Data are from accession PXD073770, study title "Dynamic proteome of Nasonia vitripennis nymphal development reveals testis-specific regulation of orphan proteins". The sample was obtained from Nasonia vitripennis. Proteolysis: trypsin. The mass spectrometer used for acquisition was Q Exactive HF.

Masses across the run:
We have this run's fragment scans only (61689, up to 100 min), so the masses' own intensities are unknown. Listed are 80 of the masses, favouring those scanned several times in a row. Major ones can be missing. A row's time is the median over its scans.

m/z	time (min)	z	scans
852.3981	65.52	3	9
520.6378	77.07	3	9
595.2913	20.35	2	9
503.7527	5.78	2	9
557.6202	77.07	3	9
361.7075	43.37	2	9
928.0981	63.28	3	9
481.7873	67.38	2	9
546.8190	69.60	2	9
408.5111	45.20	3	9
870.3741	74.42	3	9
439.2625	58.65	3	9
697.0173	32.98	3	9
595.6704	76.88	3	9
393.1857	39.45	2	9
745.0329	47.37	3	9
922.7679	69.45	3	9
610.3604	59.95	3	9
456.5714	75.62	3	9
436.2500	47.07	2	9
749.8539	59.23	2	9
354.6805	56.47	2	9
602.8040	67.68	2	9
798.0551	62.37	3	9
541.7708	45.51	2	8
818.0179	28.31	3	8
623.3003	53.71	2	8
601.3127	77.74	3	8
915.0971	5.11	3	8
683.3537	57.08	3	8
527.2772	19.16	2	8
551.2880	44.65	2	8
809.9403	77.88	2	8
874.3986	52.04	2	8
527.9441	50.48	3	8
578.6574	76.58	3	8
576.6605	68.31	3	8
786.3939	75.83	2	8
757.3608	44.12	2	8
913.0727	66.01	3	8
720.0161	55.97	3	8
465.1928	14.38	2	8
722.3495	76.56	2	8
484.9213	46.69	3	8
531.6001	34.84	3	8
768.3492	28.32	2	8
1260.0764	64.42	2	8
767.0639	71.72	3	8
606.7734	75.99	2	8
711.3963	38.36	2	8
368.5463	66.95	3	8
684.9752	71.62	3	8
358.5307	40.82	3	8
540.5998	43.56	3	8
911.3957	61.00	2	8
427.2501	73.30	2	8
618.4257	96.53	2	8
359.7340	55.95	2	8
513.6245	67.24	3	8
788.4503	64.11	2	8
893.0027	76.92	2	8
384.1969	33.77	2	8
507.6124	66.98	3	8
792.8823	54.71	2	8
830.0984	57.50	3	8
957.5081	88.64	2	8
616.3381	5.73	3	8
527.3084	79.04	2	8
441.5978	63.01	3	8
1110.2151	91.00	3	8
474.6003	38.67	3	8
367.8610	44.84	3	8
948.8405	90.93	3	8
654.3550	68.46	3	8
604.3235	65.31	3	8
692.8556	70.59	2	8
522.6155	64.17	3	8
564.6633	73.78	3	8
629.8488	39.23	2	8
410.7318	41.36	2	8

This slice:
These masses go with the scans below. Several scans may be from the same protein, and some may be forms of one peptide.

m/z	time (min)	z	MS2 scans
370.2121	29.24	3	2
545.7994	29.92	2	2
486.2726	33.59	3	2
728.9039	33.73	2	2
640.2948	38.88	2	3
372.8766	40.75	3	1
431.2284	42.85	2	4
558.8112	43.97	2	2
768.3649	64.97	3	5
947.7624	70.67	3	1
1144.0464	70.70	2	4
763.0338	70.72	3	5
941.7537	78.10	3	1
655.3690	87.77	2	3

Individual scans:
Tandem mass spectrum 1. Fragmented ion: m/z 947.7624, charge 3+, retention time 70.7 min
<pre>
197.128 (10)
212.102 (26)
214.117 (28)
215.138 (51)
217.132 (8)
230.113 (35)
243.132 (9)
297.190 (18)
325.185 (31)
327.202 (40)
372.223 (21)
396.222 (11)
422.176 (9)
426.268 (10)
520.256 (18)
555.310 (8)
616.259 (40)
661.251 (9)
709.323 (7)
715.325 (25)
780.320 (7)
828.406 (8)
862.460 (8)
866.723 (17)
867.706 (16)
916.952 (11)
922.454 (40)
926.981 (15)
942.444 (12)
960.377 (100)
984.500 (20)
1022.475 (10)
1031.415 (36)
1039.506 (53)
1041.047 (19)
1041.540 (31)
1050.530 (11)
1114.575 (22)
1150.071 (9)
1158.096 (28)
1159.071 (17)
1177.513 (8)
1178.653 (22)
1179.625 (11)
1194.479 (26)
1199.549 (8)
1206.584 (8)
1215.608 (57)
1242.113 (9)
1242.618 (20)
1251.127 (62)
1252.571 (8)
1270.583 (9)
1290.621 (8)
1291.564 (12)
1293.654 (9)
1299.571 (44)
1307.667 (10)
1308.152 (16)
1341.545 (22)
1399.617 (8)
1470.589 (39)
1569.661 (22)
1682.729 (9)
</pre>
Candidate peptides:
* EIPFAFRDYMQENC[+57.0215]PNLVGHC[+57.0215]SR isolated at M+1 90%
Fragment matches: 215.138 [a2] | 243.132 [b2] | 325.185 [int(PNL)] | 327.202 [int(NLV)] | 422.176 [y3] | 520.256 [y9 2+] | 616.259 [y5] | 715.325 [y6] | 828.406 [y7] | 942.444 [y8] | 1022.475 [y9-NH3] | 1039.506 [y9] | 1177.513 [y19 2+] | 1199.549 [y10] | 1252.571 [b10-H2O] | 1270.583 [b10] | 1299.571 [y21 2+]

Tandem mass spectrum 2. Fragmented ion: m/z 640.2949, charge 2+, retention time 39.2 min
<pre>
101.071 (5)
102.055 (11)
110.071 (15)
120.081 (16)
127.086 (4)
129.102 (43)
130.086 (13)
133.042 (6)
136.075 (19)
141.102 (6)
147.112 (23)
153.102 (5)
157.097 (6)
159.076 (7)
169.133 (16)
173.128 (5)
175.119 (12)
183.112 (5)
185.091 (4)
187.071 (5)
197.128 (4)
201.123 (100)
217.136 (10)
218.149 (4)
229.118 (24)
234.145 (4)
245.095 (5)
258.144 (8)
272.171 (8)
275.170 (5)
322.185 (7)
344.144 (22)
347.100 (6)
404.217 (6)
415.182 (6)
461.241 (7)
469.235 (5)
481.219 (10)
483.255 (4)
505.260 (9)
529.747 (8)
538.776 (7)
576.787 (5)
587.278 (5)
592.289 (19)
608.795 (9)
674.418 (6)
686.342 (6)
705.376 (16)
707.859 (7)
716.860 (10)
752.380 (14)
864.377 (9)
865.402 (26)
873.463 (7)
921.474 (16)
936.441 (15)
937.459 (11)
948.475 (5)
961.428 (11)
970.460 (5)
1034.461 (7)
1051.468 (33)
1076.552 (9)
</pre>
Candidate peptides:
* DIDAC[+57.0215]LSTEQK 99%
Fragment matches: 101.071 [imm Q] | 102.055 [imm E] | 129.102 [y1-H2O] | 130.086 [y1-NH3] | 133.042 [imm C(cam)] | 147.112 [y1] | 159.076 [int(DA-CO)] | 187.071 [int(DA)] | 201.123 [a2] | 229.118 [b2] | 258.144 [y2-NH3] | 275.170 [y2] | 344.144 [b3] | 347.100 [int(DAC[+57.0215])] | 404.217 [y3] | 415.182 [b4] | 505.260 [y4] | 592.289 [y5] | 705.376 [y6] | 865.402 [y7] | 936.441 [y8] | 1051.468 [y9]

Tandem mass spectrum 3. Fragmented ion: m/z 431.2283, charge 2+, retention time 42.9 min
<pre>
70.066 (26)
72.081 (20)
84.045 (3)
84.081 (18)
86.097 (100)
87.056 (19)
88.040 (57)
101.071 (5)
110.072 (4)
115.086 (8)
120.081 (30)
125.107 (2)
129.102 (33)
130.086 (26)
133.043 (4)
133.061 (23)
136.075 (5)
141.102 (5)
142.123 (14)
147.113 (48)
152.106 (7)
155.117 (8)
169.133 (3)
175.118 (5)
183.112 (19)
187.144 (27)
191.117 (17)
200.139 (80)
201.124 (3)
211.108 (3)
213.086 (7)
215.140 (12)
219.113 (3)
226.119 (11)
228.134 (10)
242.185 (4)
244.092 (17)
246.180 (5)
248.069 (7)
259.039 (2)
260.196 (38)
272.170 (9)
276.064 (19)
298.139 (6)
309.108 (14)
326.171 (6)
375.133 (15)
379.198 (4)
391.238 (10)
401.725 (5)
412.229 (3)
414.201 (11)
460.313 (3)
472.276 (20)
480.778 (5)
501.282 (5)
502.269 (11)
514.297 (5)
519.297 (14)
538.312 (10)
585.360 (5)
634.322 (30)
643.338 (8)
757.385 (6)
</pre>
Candidate peptides:
* NLDQMLK 99%
Fragment matches: 84.045 [imm Q-NH3] | 84.081 [imm K-NH3] | 86.097 [imm L/I] | 87.056 [a1] | 88.040 [imm D] | 101.071 [imm Q] | 129.102 [y1-H2O] | 130.086 [y1-NH3] | 147.113 [y1] | 200.139 [a2] | 211.108 [b2-NH3] | 228.134 [b2] | 242.185 [y2-H2O] | 244.092 [int(DQ)] | 260.196 [y2] | 375.133 [int(DQM)] | 391.238 [y3] | 501.282 [y4-H2O] | 502.269 [y4-NH3] | 519.297 [y4] | 634.322 [y5]

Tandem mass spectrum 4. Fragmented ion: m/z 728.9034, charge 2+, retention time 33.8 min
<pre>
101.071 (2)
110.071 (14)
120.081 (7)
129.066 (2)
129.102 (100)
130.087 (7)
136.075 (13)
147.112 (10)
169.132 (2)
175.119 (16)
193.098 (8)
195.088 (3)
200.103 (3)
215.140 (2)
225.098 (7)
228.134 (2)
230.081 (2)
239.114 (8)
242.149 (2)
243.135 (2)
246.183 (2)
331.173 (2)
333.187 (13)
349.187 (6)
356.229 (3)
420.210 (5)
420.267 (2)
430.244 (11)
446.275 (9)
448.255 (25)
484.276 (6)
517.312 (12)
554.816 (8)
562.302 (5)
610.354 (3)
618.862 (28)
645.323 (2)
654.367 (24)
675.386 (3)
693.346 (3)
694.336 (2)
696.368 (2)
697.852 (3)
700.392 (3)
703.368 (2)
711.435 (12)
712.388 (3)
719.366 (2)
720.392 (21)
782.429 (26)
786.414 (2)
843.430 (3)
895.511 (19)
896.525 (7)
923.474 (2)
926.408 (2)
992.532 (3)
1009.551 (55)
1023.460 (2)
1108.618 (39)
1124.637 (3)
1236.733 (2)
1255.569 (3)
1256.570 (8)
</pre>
Candidate peptides:
* GYKVNLQHALGTR 99%
Fragment matches: 101.071 [imm Q] | 110.071 [imm H] | 136.075 [imm Y] | 175.119 [y1] | 193.098 [a2] | 228.134 [int(NL)] | 242.149 [int(LQ)] | 331.173 [b3-H2O] | 333.187 [y3] | 349.187 [b3] | 430.244 [b4-H2O] | 446.275 [y4] | 448.255 [b4] | 517.312 [y5] | 554.816 [y10 2+] | 562.302 [b5] | 610.354 [y11-NH3 2+] | 618.862 [y11 2+] | 654.367 [y6] | 675.386 [b6] | 700.392 [y12 2+] | 720.392 [parent-NH3 2+] | 782.429 [y7] | 786.414 [b7-NH3] | 895.511 [y8] | 923.474 [b8-NH3] | 992.532 [y9-NH3] | 1009.551 [y9] | 1108.618 [y10] | 1124.637 [b10] | 1236.733 [y11]

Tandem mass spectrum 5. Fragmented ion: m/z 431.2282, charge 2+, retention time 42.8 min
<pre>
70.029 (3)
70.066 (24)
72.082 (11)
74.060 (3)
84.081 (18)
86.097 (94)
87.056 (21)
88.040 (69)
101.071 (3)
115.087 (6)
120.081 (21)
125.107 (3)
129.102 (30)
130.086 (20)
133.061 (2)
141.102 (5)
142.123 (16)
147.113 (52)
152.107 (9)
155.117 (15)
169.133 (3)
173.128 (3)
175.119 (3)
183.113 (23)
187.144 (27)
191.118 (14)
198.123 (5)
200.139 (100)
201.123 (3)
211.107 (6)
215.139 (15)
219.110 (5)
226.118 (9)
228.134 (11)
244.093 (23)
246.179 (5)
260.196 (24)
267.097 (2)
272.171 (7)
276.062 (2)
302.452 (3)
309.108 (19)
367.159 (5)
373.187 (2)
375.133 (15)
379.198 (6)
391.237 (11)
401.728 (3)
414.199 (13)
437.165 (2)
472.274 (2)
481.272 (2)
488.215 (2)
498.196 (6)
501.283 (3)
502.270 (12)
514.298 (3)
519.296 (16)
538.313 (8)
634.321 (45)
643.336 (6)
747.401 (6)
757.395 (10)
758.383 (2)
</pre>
Same precursor as scan 3 and at about the same time. The peaks in common include scan 3's b2, y1, y2, y3, y4 and y5.
Candidate peptides:
* NLDQMLK 99%
Fragment matches: 84.081 [imm K-NH3] | 86.097 [imm L/I] | 87.056 [a1] | 88.040 [imm D] | 101.071 [imm Q] | 129.102 [y1-H2O] | 130.086 [y1-NH3] | 147.113 [y1] | 200.139 [a2] | 211.107 [b2-NH3] | 228.134 [b2] | 244.093 [int(DQ)] | 260.196 [y2] | 373.187 [int(QML)] | 375.133 [int(DQM)] | 391.237 [y3] | 488.215 [int(LDQM)] | 501.283 [y4-H2O] | 502.270 [y4-NH3] | 519.296 [y4] | 634.321 [y5] | 747.401 [y6]

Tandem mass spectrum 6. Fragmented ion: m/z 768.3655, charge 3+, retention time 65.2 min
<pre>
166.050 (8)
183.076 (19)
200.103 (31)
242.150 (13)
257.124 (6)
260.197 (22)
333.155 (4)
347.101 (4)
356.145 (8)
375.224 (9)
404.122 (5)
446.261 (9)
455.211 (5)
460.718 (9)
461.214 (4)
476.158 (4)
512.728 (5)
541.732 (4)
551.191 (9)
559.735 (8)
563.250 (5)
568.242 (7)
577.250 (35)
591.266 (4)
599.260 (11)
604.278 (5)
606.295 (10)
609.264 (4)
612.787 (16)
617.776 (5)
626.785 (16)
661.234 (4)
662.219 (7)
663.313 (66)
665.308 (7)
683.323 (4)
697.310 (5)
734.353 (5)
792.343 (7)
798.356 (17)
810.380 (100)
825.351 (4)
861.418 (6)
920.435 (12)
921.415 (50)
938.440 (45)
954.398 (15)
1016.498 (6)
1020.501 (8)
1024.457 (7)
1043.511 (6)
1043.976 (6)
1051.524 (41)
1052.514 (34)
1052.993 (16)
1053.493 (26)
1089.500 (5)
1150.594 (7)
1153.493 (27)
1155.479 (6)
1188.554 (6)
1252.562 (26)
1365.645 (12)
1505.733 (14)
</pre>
Candidate peptides:
* AQGM[+15.9949]GVHTPEEVLQFGC[+57.0215]ADLK 99%
Fragment matches: 183.076 [b2-NH3] | 200.103 [b2] | 242.150 [int(LQ)] | 257.124 [b3] | 260.197 [y2] | 333.155 [int(QFG)] | 347.101 [int(C[+57.0215]AD)] | 356.145 [int(PEE)] | 375.224 [y3] | 404.122 [int(GC[+57.0215]AD)] | 446.261 [y4] | 455.211 [int(PEEV)] | 460.718 [y8-H2O 2+] | 461.214 [y8-NH3 2+] | 512.728 [b10 2+] | 568.242 [b11-H2O 2+] | 577.250 [b11 2+] | 606.295 [y5] | 617.776 [b12-H2O 2+] | 626.785 [b12 2+] | 663.313 [y6] | 683.323 [b13 2+] | 697.310 [b7] | 734.353 [b8-CH4SO] | 798.356 [b8] | 810.380 [y7] | 920.435 [y8-H2O] | 921.415 [y8-NH3] | 938.440 [y8] | 1024.457 [b10] | 1043.976 [y19-NH3 2+] | 1051.524 [y9] | 1089.500 [b11-CH4SO] | 1150.594 [y10] | 1153.493 [b11] | 1252.562 [b12] | 1365.645 [b13] | 1505.733 [y13]

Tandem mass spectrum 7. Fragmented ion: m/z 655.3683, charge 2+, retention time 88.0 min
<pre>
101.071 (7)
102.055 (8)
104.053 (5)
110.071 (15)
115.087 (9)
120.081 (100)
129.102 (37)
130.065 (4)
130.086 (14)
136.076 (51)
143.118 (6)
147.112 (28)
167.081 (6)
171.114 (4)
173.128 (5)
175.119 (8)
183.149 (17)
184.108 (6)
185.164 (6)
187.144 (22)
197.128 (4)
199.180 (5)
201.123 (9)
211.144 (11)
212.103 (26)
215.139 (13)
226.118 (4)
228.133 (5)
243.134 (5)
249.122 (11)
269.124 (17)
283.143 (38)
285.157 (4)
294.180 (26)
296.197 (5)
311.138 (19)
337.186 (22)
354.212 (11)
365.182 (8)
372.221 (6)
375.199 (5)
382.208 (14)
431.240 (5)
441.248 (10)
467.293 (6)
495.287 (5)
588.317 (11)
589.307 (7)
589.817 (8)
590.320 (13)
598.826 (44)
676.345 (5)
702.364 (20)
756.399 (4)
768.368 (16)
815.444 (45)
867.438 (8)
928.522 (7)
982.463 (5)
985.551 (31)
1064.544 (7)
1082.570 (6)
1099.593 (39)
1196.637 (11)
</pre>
Candidate peptides:
* IPNGILNFFFK 99%
Fragment matches: 120.081 [imm F] | 129.102 [y1-H2O] | 130.086 [y1-NH3] | 143.118 [int(GI-CO)] | 147.112 [y1] | 171.114 [int(GI)] | 183.149 [a2] | 184.108 [int(PN-CO)] | 211.144 [b2] | 212.103 [int(PN)] | 228.133 [int(LN)] | 269.124 [int(PNG)] | 285.157 [int(NGI)] | 294.180 [y2] | 354.212 [a4] | 365.182 [b4-NH3] | 375.199 [int(LNF)] | 382.208 [b4] | 441.248 [y3] | 467.293 [a5] | 495.287 [b5] | 588.317 [y4] | 598.826 [y10 2+] | 702.364 [y5] | 815.444 [y6] | 928.522 [y7] | 985.551 [y8] | 1082.570 [y9-NH3] | 1099.593 [y9] | 1196.637 [y10]
Likely co-fragmented peptide: FYVTIENNDVSSYHFK (3+, m/z 654.98): 311.138 [b2] | 431.240 [y3] | 768.368 [y6] | 867.438 [y7] | 982.463 [y8]

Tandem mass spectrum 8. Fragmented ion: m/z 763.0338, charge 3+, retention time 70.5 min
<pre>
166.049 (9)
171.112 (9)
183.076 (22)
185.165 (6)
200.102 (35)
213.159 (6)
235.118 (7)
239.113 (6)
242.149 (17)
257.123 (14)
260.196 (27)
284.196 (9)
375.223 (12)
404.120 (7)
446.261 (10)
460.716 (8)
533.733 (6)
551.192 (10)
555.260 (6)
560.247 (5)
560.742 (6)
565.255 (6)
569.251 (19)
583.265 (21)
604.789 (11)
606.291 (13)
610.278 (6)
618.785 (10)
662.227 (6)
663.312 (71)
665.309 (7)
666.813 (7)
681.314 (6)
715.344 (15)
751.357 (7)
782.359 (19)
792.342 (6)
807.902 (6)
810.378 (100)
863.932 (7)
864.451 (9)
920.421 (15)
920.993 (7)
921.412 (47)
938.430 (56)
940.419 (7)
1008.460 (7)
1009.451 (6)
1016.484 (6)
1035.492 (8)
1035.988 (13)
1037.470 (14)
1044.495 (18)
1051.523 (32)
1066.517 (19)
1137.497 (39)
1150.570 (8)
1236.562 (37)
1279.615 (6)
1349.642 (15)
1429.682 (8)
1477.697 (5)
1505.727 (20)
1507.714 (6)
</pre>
Against scan 6, the neutral mass is about 16.00 Da lighter. Recurring here: scan 6's y3, y4, y5, y6, y7, y8, y9 and y13. Shifted by that mass, divided by the ion's charge: that scan's b7 to 681.314, b8 to 782.359, b10 to 1008.460, b11 to 1137.497, b11 2+ to 569.251.
Candidate peptides:
* AQGMGVHTPEEVLQFGC[+57.0215]ADLK 99%
Fragment matches: 183.076 [b2-NH3] | 185.165 [int(VL-CO)] | 200.102 [b2] | 213.159 [int(VL)] | 239.113 [b3-H2O] | 242.149 [int(LQ)] | 257.123 [b3] | 260.196 [y2] | 375.223 [y3] | 404.120 [int(GC[+57.0215]AD)] | 446.261 [y4] | 460.716 [y8-H2O 2+] | 560.247 [b11-H2O 2+] | 560.742 [b11-NH3 2+] | 569.251 [b11 2+] | 606.291 [y5] | 610.278 [b12-NH3 2+] | 618.785 [b12 2+] | 663.312 [y6] | 666.813 [b13-NH3 2+] | 681.314 [b7] | 782.359 [b8] | 810.378 [y7] | 920.421 [y8-H2O] | 921.412 [b17 2+] | 938.430 [y8] | 1008.460 [b10] | 1035.492 [y19-H2O 2+] | 1035.988 [y19-NH3 2+] | 1044.495 [y19 2+] | 1051.523 [y9] | 1137.497 [b11] | 1236.562 [b12] | 1349.642 [b13] | 1477.697 [b14] | 1505.727 [y13]

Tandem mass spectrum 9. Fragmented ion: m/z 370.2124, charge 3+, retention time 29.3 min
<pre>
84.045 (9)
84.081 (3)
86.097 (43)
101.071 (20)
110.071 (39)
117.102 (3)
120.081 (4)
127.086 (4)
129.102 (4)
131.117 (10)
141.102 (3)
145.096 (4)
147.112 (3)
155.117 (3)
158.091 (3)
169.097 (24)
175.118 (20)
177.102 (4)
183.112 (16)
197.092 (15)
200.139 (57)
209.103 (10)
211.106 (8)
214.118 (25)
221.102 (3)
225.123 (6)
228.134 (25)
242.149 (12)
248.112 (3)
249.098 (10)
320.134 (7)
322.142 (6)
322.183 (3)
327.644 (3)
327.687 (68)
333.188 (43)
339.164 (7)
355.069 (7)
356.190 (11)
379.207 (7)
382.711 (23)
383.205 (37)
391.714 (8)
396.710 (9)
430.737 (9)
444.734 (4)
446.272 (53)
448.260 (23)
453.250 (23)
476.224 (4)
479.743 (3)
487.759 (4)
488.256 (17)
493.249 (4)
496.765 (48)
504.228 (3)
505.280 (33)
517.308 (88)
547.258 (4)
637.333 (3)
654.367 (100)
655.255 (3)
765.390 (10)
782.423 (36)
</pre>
Relative to scan 4, the neutral mass is about 348.18 Da lighter. The peaks in common include that scan's y1, y3, y4, y5, y6 and y7. Shifted by that mass: scan 4's b5 to 214.118 (b2 here).
Candidate peptides:
* VNLQHALGTR 99%
Fragment matches: 84.045 [imm Q-NH3] | 86.097 [imm L/I] | 101.071 [imm Q] | 110.071 [imm H] | 158.091 [y1-NH3] | 175.118 [y1] | 197.092 [b2-NH3] | 200.139 [int(NL-CO)] | 209.103 [int(HA)] | 214.118 [b2] | 228.134 [int(NL)] | 242.149 [int(LQ)] | 327.687 [y6 2+] | 333.188 [y3] | 356.190 [int(NLQ)] | 379.207 [int(LQH)] | 382.711 [y7-H2O 2+] | 383.205 [y7-NH3 2+] | 391.714 [y7 2+] | 446.272 [y4] | 448.260 [y8 2+] | 493.249 [int(NLQH)] | 496.765 [y9-NH3 2+] | 505.280 [y9 2+] | 517.308 [y5] | 654.367 [y6] | 782.423 [y7]

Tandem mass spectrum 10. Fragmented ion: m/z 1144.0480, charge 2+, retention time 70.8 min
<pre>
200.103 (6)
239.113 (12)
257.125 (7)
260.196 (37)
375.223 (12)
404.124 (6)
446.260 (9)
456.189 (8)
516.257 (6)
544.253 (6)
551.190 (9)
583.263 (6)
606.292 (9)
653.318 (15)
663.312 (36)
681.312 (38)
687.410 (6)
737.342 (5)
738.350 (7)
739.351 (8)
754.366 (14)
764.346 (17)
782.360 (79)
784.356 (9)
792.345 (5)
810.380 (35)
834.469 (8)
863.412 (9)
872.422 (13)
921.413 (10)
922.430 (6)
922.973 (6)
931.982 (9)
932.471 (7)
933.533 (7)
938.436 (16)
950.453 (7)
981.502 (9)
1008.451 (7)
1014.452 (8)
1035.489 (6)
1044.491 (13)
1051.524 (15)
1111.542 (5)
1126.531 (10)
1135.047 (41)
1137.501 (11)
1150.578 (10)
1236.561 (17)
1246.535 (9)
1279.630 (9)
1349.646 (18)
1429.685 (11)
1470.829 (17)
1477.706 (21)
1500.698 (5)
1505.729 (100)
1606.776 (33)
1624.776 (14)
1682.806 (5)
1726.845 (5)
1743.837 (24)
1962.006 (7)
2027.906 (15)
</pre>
Same neutral mass as scan 8, at another charge and at about the same time. Shared peaks include that scan's y4, y5, y6, y7, y8, y9, y13 and y19 2+.
Candidate peptides:
* AQGMGVHTPEEVLQFGC[+57.0215]ADLK 99%
Fragment matches: 200.103 [b2] | 239.113 [b3-H2O] | 257.125 [b3] | 260.196 [y2] | 375.223 [y3] | 404.124 [int(GC[+57.0215]AD)] | 446.260 [y4] | 516.257 [a6] | 544.253 [b6] | 606.292 [y5] | 653.318 [a7] | 663.312 [y6] | 681.312 [b7] | 739.351 [b14 2+] | 754.366 [a8] | 764.346 [b8-H2O] | 782.360 [b8] | 810.380 [y7] | 863.412 [y15-H2O 2+] | 872.422 [y15 2+] | 921.413 [b17 2+] | 938.436 [y8] | 950.453 [y17 2+] | 1008.451 [b10] | 1014.452 [b19 2+] | 1035.489 [y19-H2O 2+] | 1044.491 [y19 2+] | 1051.524 [y9] | 1135.047 [parent-H2O 2+] | 1137.501 [b11] | 1150.578 [y10] | 1236.561 [b12] | 1279.630 [y11] | 1349.646 [b13] | 1477.706 [b14] | 1505.729 [y13] | 1606.776 [y14] | 1624.776 [b15] | 1743.837 [y15] | 2027.906 [b19]

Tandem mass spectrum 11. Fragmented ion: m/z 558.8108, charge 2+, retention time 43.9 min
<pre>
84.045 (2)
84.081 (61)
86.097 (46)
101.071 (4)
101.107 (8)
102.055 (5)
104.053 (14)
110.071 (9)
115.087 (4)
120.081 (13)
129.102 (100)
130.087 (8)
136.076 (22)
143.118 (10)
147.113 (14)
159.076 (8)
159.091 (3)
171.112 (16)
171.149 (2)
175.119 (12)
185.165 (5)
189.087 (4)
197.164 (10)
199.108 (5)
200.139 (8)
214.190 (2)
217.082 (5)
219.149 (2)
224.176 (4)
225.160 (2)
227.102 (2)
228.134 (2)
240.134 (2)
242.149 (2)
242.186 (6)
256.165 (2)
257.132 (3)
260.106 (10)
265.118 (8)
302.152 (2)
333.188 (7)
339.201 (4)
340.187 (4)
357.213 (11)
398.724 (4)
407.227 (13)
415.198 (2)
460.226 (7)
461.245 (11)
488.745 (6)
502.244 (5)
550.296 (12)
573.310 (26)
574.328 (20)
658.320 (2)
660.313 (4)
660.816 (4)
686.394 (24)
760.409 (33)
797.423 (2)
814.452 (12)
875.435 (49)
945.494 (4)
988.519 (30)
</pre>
Candidate peptides:
* KLDWLQGTR 99%
Fragment matches: 84.045 [imm Q-NH3] | 84.081 [imm K-NH3] | 86.097 [imm L/I] | 101.071 [imm Q] | 101.107 [a1] | 159.091 [imm W] | 175.119 [y1] | 214.190 [a2] | 224.176 [b2-H2O] | 225.160 [b2-NH3] | 242.186 [b2] | 333.188 [y3] | 339.201 [b3-H2O] | 340.187 [b3-NH3] | 357.213 [b3] | 415.198 [int(LDW)] | 461.245 [y4] | 550.296 [parent-NH3 2+] | 574.328 [y5] | 760.409 [y6] | 875.435 [y7] | 988.519 [y8]
Likely co-fragmented peptide: VAMQILNNGR (2+, m/z 558.30): 171.112 [b2] | 302.152 [b3] | 460.226 [y4] | 573.310 [y5] | 686.394 [y6] | 814.452 [y7] | 945.494 [y8]

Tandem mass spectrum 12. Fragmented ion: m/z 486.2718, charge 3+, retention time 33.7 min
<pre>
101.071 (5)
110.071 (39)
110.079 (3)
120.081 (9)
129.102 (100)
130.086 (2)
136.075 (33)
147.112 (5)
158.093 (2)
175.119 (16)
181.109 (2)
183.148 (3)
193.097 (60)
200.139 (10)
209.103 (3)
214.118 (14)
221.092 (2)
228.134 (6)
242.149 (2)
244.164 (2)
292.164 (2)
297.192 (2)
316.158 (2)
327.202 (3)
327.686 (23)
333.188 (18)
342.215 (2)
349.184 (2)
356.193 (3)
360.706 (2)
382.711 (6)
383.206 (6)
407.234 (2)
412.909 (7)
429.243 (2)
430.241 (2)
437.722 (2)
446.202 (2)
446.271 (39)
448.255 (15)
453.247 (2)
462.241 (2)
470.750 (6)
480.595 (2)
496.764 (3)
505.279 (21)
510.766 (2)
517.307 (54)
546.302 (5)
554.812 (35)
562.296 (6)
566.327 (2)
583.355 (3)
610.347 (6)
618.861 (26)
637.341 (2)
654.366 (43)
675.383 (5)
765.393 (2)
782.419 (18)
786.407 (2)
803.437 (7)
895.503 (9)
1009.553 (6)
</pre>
The same neutral mass as scan 4, in a different charge state and at about the same time. Shared peaks include scan 4's y4, y5, y6, y7, y8, y9, y10 2+ and y11 2+.
Candidate peptides:
* GYKVNLQHALGTR 99%
Fragment matches: 101.071 [imm Q] | 110.071 [imm H] | 136.075 [imm Y] | 158.093 [y1-NH3] | 175.119 [y1] | 181.109 [int(HA-CO)] | 193.097 [a2] | 200.139 [int(NL-CO)] | 209.103 [int(HA)] | 214.118 [int(VN)] | 221.092 [b2] | 228.134 [int(NL)] | 242.149 [int(LQ)] | 292.164 [int(YK)] | 316.158 [y3-NH3] | 327.202 [int(VNL)] | 327.686 [y6 2+] | 333.188 [y3] | 342.215 [int(KVN)] | 349.184 [b3] | 356.193 [int(NLQ)] | 382.711 [y7-H2O 2+] | 383.206 [y7-NH3 2+] | 412.909 [y11 3+] | 429.243 [y4-NH3] | 430.241 [b4-H2O] | 446.271 [y4] | 448.255 [b4] | 462.241 [b8-NH3 2+] | 470.750 [b8 2+] | 480.595 [parent-NH3 3+] | 496.764 [y9-NH3 2+] | 505.279 [y9 2+] | 517.307 [y5] | 546.302 [y10-NH3 2+] | 554.812 [y10 2+] | 562.296 [b5] | 610.347 [y11-NH3 2+] | 618.861 [y11 2+] | 637.341 [y6-NH3] | 654.366 [y6] | 675.383 [b6] | 765.393 [y7-NH3] | 782.419 [y7] | 786.407 [b7-NH3] | 803.437 [b7] | 895.503 [y8] | 1009.553 [y9]

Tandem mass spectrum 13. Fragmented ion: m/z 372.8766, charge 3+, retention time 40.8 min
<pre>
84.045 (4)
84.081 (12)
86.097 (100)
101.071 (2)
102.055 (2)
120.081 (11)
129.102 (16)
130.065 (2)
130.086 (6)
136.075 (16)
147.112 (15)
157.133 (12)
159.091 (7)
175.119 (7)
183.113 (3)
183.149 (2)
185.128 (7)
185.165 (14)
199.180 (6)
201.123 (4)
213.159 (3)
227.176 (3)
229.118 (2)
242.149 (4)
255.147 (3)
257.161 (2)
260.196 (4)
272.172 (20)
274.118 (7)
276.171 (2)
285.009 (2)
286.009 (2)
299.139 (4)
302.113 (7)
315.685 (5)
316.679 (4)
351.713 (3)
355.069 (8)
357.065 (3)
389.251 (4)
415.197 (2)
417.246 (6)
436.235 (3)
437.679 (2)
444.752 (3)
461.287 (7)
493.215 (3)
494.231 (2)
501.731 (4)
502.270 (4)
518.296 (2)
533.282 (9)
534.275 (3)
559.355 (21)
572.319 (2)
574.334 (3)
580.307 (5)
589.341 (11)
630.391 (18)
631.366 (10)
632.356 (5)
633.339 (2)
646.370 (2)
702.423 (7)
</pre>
Candidate peptides:
* LDWLQGTRK 99%
Fragment matches: 84.045 [imm Q-NH3] | 84.081 [imm K-NH3] | 86.097 [imm L/I] | 101.071 [imm Q] | 129.102 [y1-H2O] | 130.086 [y1-NH3] | 147.112 [y1] | 159.091 [imm W] | 201.123 [a2] | 229.118 [b2] | 351.713 [y6 2+] | 415.197 [b3] | 444.752 [y7 2+] | 461.287 [y4] | 502.270 [y8 2+] | 572.319 [y5-NH3] | 589.341 [y5] | 702.423 [y6]

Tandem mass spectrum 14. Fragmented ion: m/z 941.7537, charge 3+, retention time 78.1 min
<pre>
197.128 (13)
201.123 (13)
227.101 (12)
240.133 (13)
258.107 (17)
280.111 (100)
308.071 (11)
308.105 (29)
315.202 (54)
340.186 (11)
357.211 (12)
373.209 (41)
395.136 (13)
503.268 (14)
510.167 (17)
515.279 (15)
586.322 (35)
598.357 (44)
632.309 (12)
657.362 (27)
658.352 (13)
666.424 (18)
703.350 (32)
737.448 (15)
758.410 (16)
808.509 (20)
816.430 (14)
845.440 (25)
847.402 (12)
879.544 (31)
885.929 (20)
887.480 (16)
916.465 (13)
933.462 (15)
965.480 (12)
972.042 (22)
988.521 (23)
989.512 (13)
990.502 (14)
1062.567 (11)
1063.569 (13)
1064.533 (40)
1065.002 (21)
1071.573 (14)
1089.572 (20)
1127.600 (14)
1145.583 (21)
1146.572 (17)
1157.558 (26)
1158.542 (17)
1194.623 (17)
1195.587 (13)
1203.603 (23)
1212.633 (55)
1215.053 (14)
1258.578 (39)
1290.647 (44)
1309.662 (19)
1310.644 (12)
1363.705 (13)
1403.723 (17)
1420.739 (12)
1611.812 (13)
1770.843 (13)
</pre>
Candidate peptides:
* C[+57.0215]FSDWDEIC[+57.0215]STLDMNTHLPKPEK 90%
Fragment matches: 280.111 [a2] | 308.105 [b2] | 373.209 [y3] | 395.136 [b3] | 510.167 [b4] | 598.357 [y5] | 703.350 [y12-NH3 2+] | 885.929 [y15 2+] | 933.462 [y16-H2O 2+] | 1063.569 [y9] | 1157.558 [y19 2+] | 1194.623 [y10] | 1215.053 [y20 2+] | 1258.578 [y21 2+] | 1309.662 [y11] | 1770.843 [y15]
Likely co-fragmented peptide: AVC[+57.0215]M[+15.9949]LSNTTAIAEAWAR (2+, m/z 940.96): 503.268 [y4] | 988.521 [y9] | 1089.572 [y10] | 1290.647 [y12] | 1403.723 [y13]

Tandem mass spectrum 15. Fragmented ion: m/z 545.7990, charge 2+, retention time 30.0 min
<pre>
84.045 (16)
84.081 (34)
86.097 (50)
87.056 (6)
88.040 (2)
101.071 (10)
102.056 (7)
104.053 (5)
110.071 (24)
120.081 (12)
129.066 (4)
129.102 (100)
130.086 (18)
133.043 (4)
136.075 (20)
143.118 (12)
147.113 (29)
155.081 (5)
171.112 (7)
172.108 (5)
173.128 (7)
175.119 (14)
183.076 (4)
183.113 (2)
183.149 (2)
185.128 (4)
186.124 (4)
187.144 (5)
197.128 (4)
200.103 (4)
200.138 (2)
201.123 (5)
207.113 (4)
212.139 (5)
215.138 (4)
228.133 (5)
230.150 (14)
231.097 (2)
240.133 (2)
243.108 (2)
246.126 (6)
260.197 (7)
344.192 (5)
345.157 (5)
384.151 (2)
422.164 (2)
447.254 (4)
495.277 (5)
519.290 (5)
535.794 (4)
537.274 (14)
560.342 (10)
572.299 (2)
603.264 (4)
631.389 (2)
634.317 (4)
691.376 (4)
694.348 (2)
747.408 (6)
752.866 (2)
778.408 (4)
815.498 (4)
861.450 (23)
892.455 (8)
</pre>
Compared with scan 3, the neutral mass is about 229.14 Da heavier. Shared peaks include that scan's y1, y2, y4 and y5.
Candidate peptides:
* TKNLDQMLK 99%
Fragment matches: 84.045 [imm Q-NH3] | 84.081 [imm K-NH3] | 86.097 [imm L/I] | 87.056 [imm N] | 88.040 [imm D] | 101.071 [imm Q] | 104.053 [imm M] | 129.102 [y1-H2O] | 130.086 [y1-NH3] | 147.113 [y1] | 212.139 [b2-H2O] | 230.150 [b2] | 260.197 [y2] | 344.192 [b3] | 495.277 [y8 2+] | 519.290 [y4] | 572.299 [b5] | 634.317 [y5] | 747.408 [y6] | 861.450 [y7]
Likely co-fragmented peptide: QANSMLNSVK (2+, m/z 546.28): 200.103 [b2] | 447.254 [y4] | 560.342 [y5] | 691.376 [y6] | 778.408 [y7] | 892.455 [y8]

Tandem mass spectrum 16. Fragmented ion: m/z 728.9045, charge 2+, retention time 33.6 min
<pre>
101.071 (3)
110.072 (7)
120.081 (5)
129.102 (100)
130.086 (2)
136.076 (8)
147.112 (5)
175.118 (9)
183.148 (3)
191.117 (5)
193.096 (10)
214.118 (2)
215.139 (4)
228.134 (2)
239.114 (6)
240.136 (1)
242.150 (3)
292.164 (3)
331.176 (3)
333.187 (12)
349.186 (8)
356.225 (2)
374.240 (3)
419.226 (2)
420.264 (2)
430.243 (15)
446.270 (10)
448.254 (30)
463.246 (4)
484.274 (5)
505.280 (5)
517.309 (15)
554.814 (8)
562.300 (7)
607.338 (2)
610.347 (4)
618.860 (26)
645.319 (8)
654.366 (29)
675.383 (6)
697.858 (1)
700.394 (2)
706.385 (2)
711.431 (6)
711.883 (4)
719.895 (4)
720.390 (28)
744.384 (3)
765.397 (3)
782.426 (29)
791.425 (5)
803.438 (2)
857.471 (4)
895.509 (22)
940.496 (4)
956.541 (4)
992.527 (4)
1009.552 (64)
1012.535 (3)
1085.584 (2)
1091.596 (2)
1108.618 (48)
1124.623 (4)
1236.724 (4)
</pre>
Same neutral mass as scan 12, in a different charge state and at about the same time. Recurring here: scan 12's y5, y6, y7, y8, y9, y9 2+, y10 2+ and y11 2+.
Candidate peptides:
* GYKVNLQHALGTR 99%
Fragment matches: 101.071 [imm Q] | 110.072 [imm H] | 136.076 [imm Y] | 175.118 [y1] | 193.096 [a2] | 214.118 [int(VN)] | 228.134 [int(NL)] | 242.150 [int(LQ)] | 292.164 [int(YK)] | 331.176 [b3-H2O] | 333.187 [y3] | 349.186 [b3] | 430.243 [b4-H2O] | 446.270 [y4] | 448.254 [b4] | 505.280 [y9 2+] | 517.309 [y5] | 554.814 [y10 2+] | 562.300 [b5] | 610.347 [y11-NH3 2+] | 618.860 [y11 2+] | 654.366 [y6] | 675.383 [b6] | 700.394 [y12 2+] | 719.895 [parent-H2O 2+] | 720.390 [parent-NH3 2+] | 765.397 [y7-NH3] | 782.426 [y7] | 803.438 [b7] | 895.509 [y8] | 940.496 [b8] | 992.527 [y9-NH3] | 1009.552 [y9] | 1091.596 [y10-NH3] | 1108.618 [y10] | 1124.623 [b10] | 1236.724 [y11]

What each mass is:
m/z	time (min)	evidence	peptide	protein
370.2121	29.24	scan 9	VNLQHALGTR	Failed axon connections (A0A7M7HDJ2)
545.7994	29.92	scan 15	TKNLDQMLK	Failed axon connections (A0A7M7HDJ2)
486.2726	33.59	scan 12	GYKVNLQHALGTR	Failed axon connections (A0A7M7HDJ2)
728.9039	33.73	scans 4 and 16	GYKVNLQHALGTR	Failed axon connections (A0A7M7HDJ2)
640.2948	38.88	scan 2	DIDAC[+57.0215]LSTEQK	Failed axon connections (A0A7M7HDJ2)
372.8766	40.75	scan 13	LDWLQGTRK	Failed axon connections (A0A7M7HDJ2)
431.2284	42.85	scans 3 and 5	NLDQMLK	Failed axon connections (A0A7M7HDJ2)
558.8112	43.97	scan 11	KLDWLQGTR	Failed axon connections (A0A7M7HDJ2)
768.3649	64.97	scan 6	AQGM[+15.9949]GVHTPEEVLQFGC[+57.0215]ADLK	Failed axon connections (A0A7M7HDJ2)
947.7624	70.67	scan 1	EIPFAFRDYMQENC[+57.0215]PNLVGHC[+57.0215]SR isolated at M+1	Failed axon connections (A0A7M7HDJ2)
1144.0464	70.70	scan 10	AQGMGVHTPEEVLQFGC[+57.0215]ADLK	Failed axon connections (A0A7M7HDJ2)
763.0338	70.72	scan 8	AQGMGVHTPEEVLQFGC[+57.0215]ADLK	Failed axon connections (A0A7M7HDJ2)
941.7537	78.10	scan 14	C[+57.0215]FSDWDEIC[+57.0215]STLDMNTHLPKPEK	Failed axon connections (A0A7M7HDJ2)
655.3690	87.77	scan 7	IPNGILNFFFK	Failed axon connections (A0A7M7HDJ2)

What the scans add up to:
- Scans 1, 2, 3, 4, 5, 6, 7, 8, 9, 10, 11, 12, 13, 14, 15 and 16: 11 peptides of Failed axon connections (A0A7M7HDJ2). These scans cover residues 185-195, 218-250, 256-265, 268-288, 325-347 and 352-374 of its 425 residues.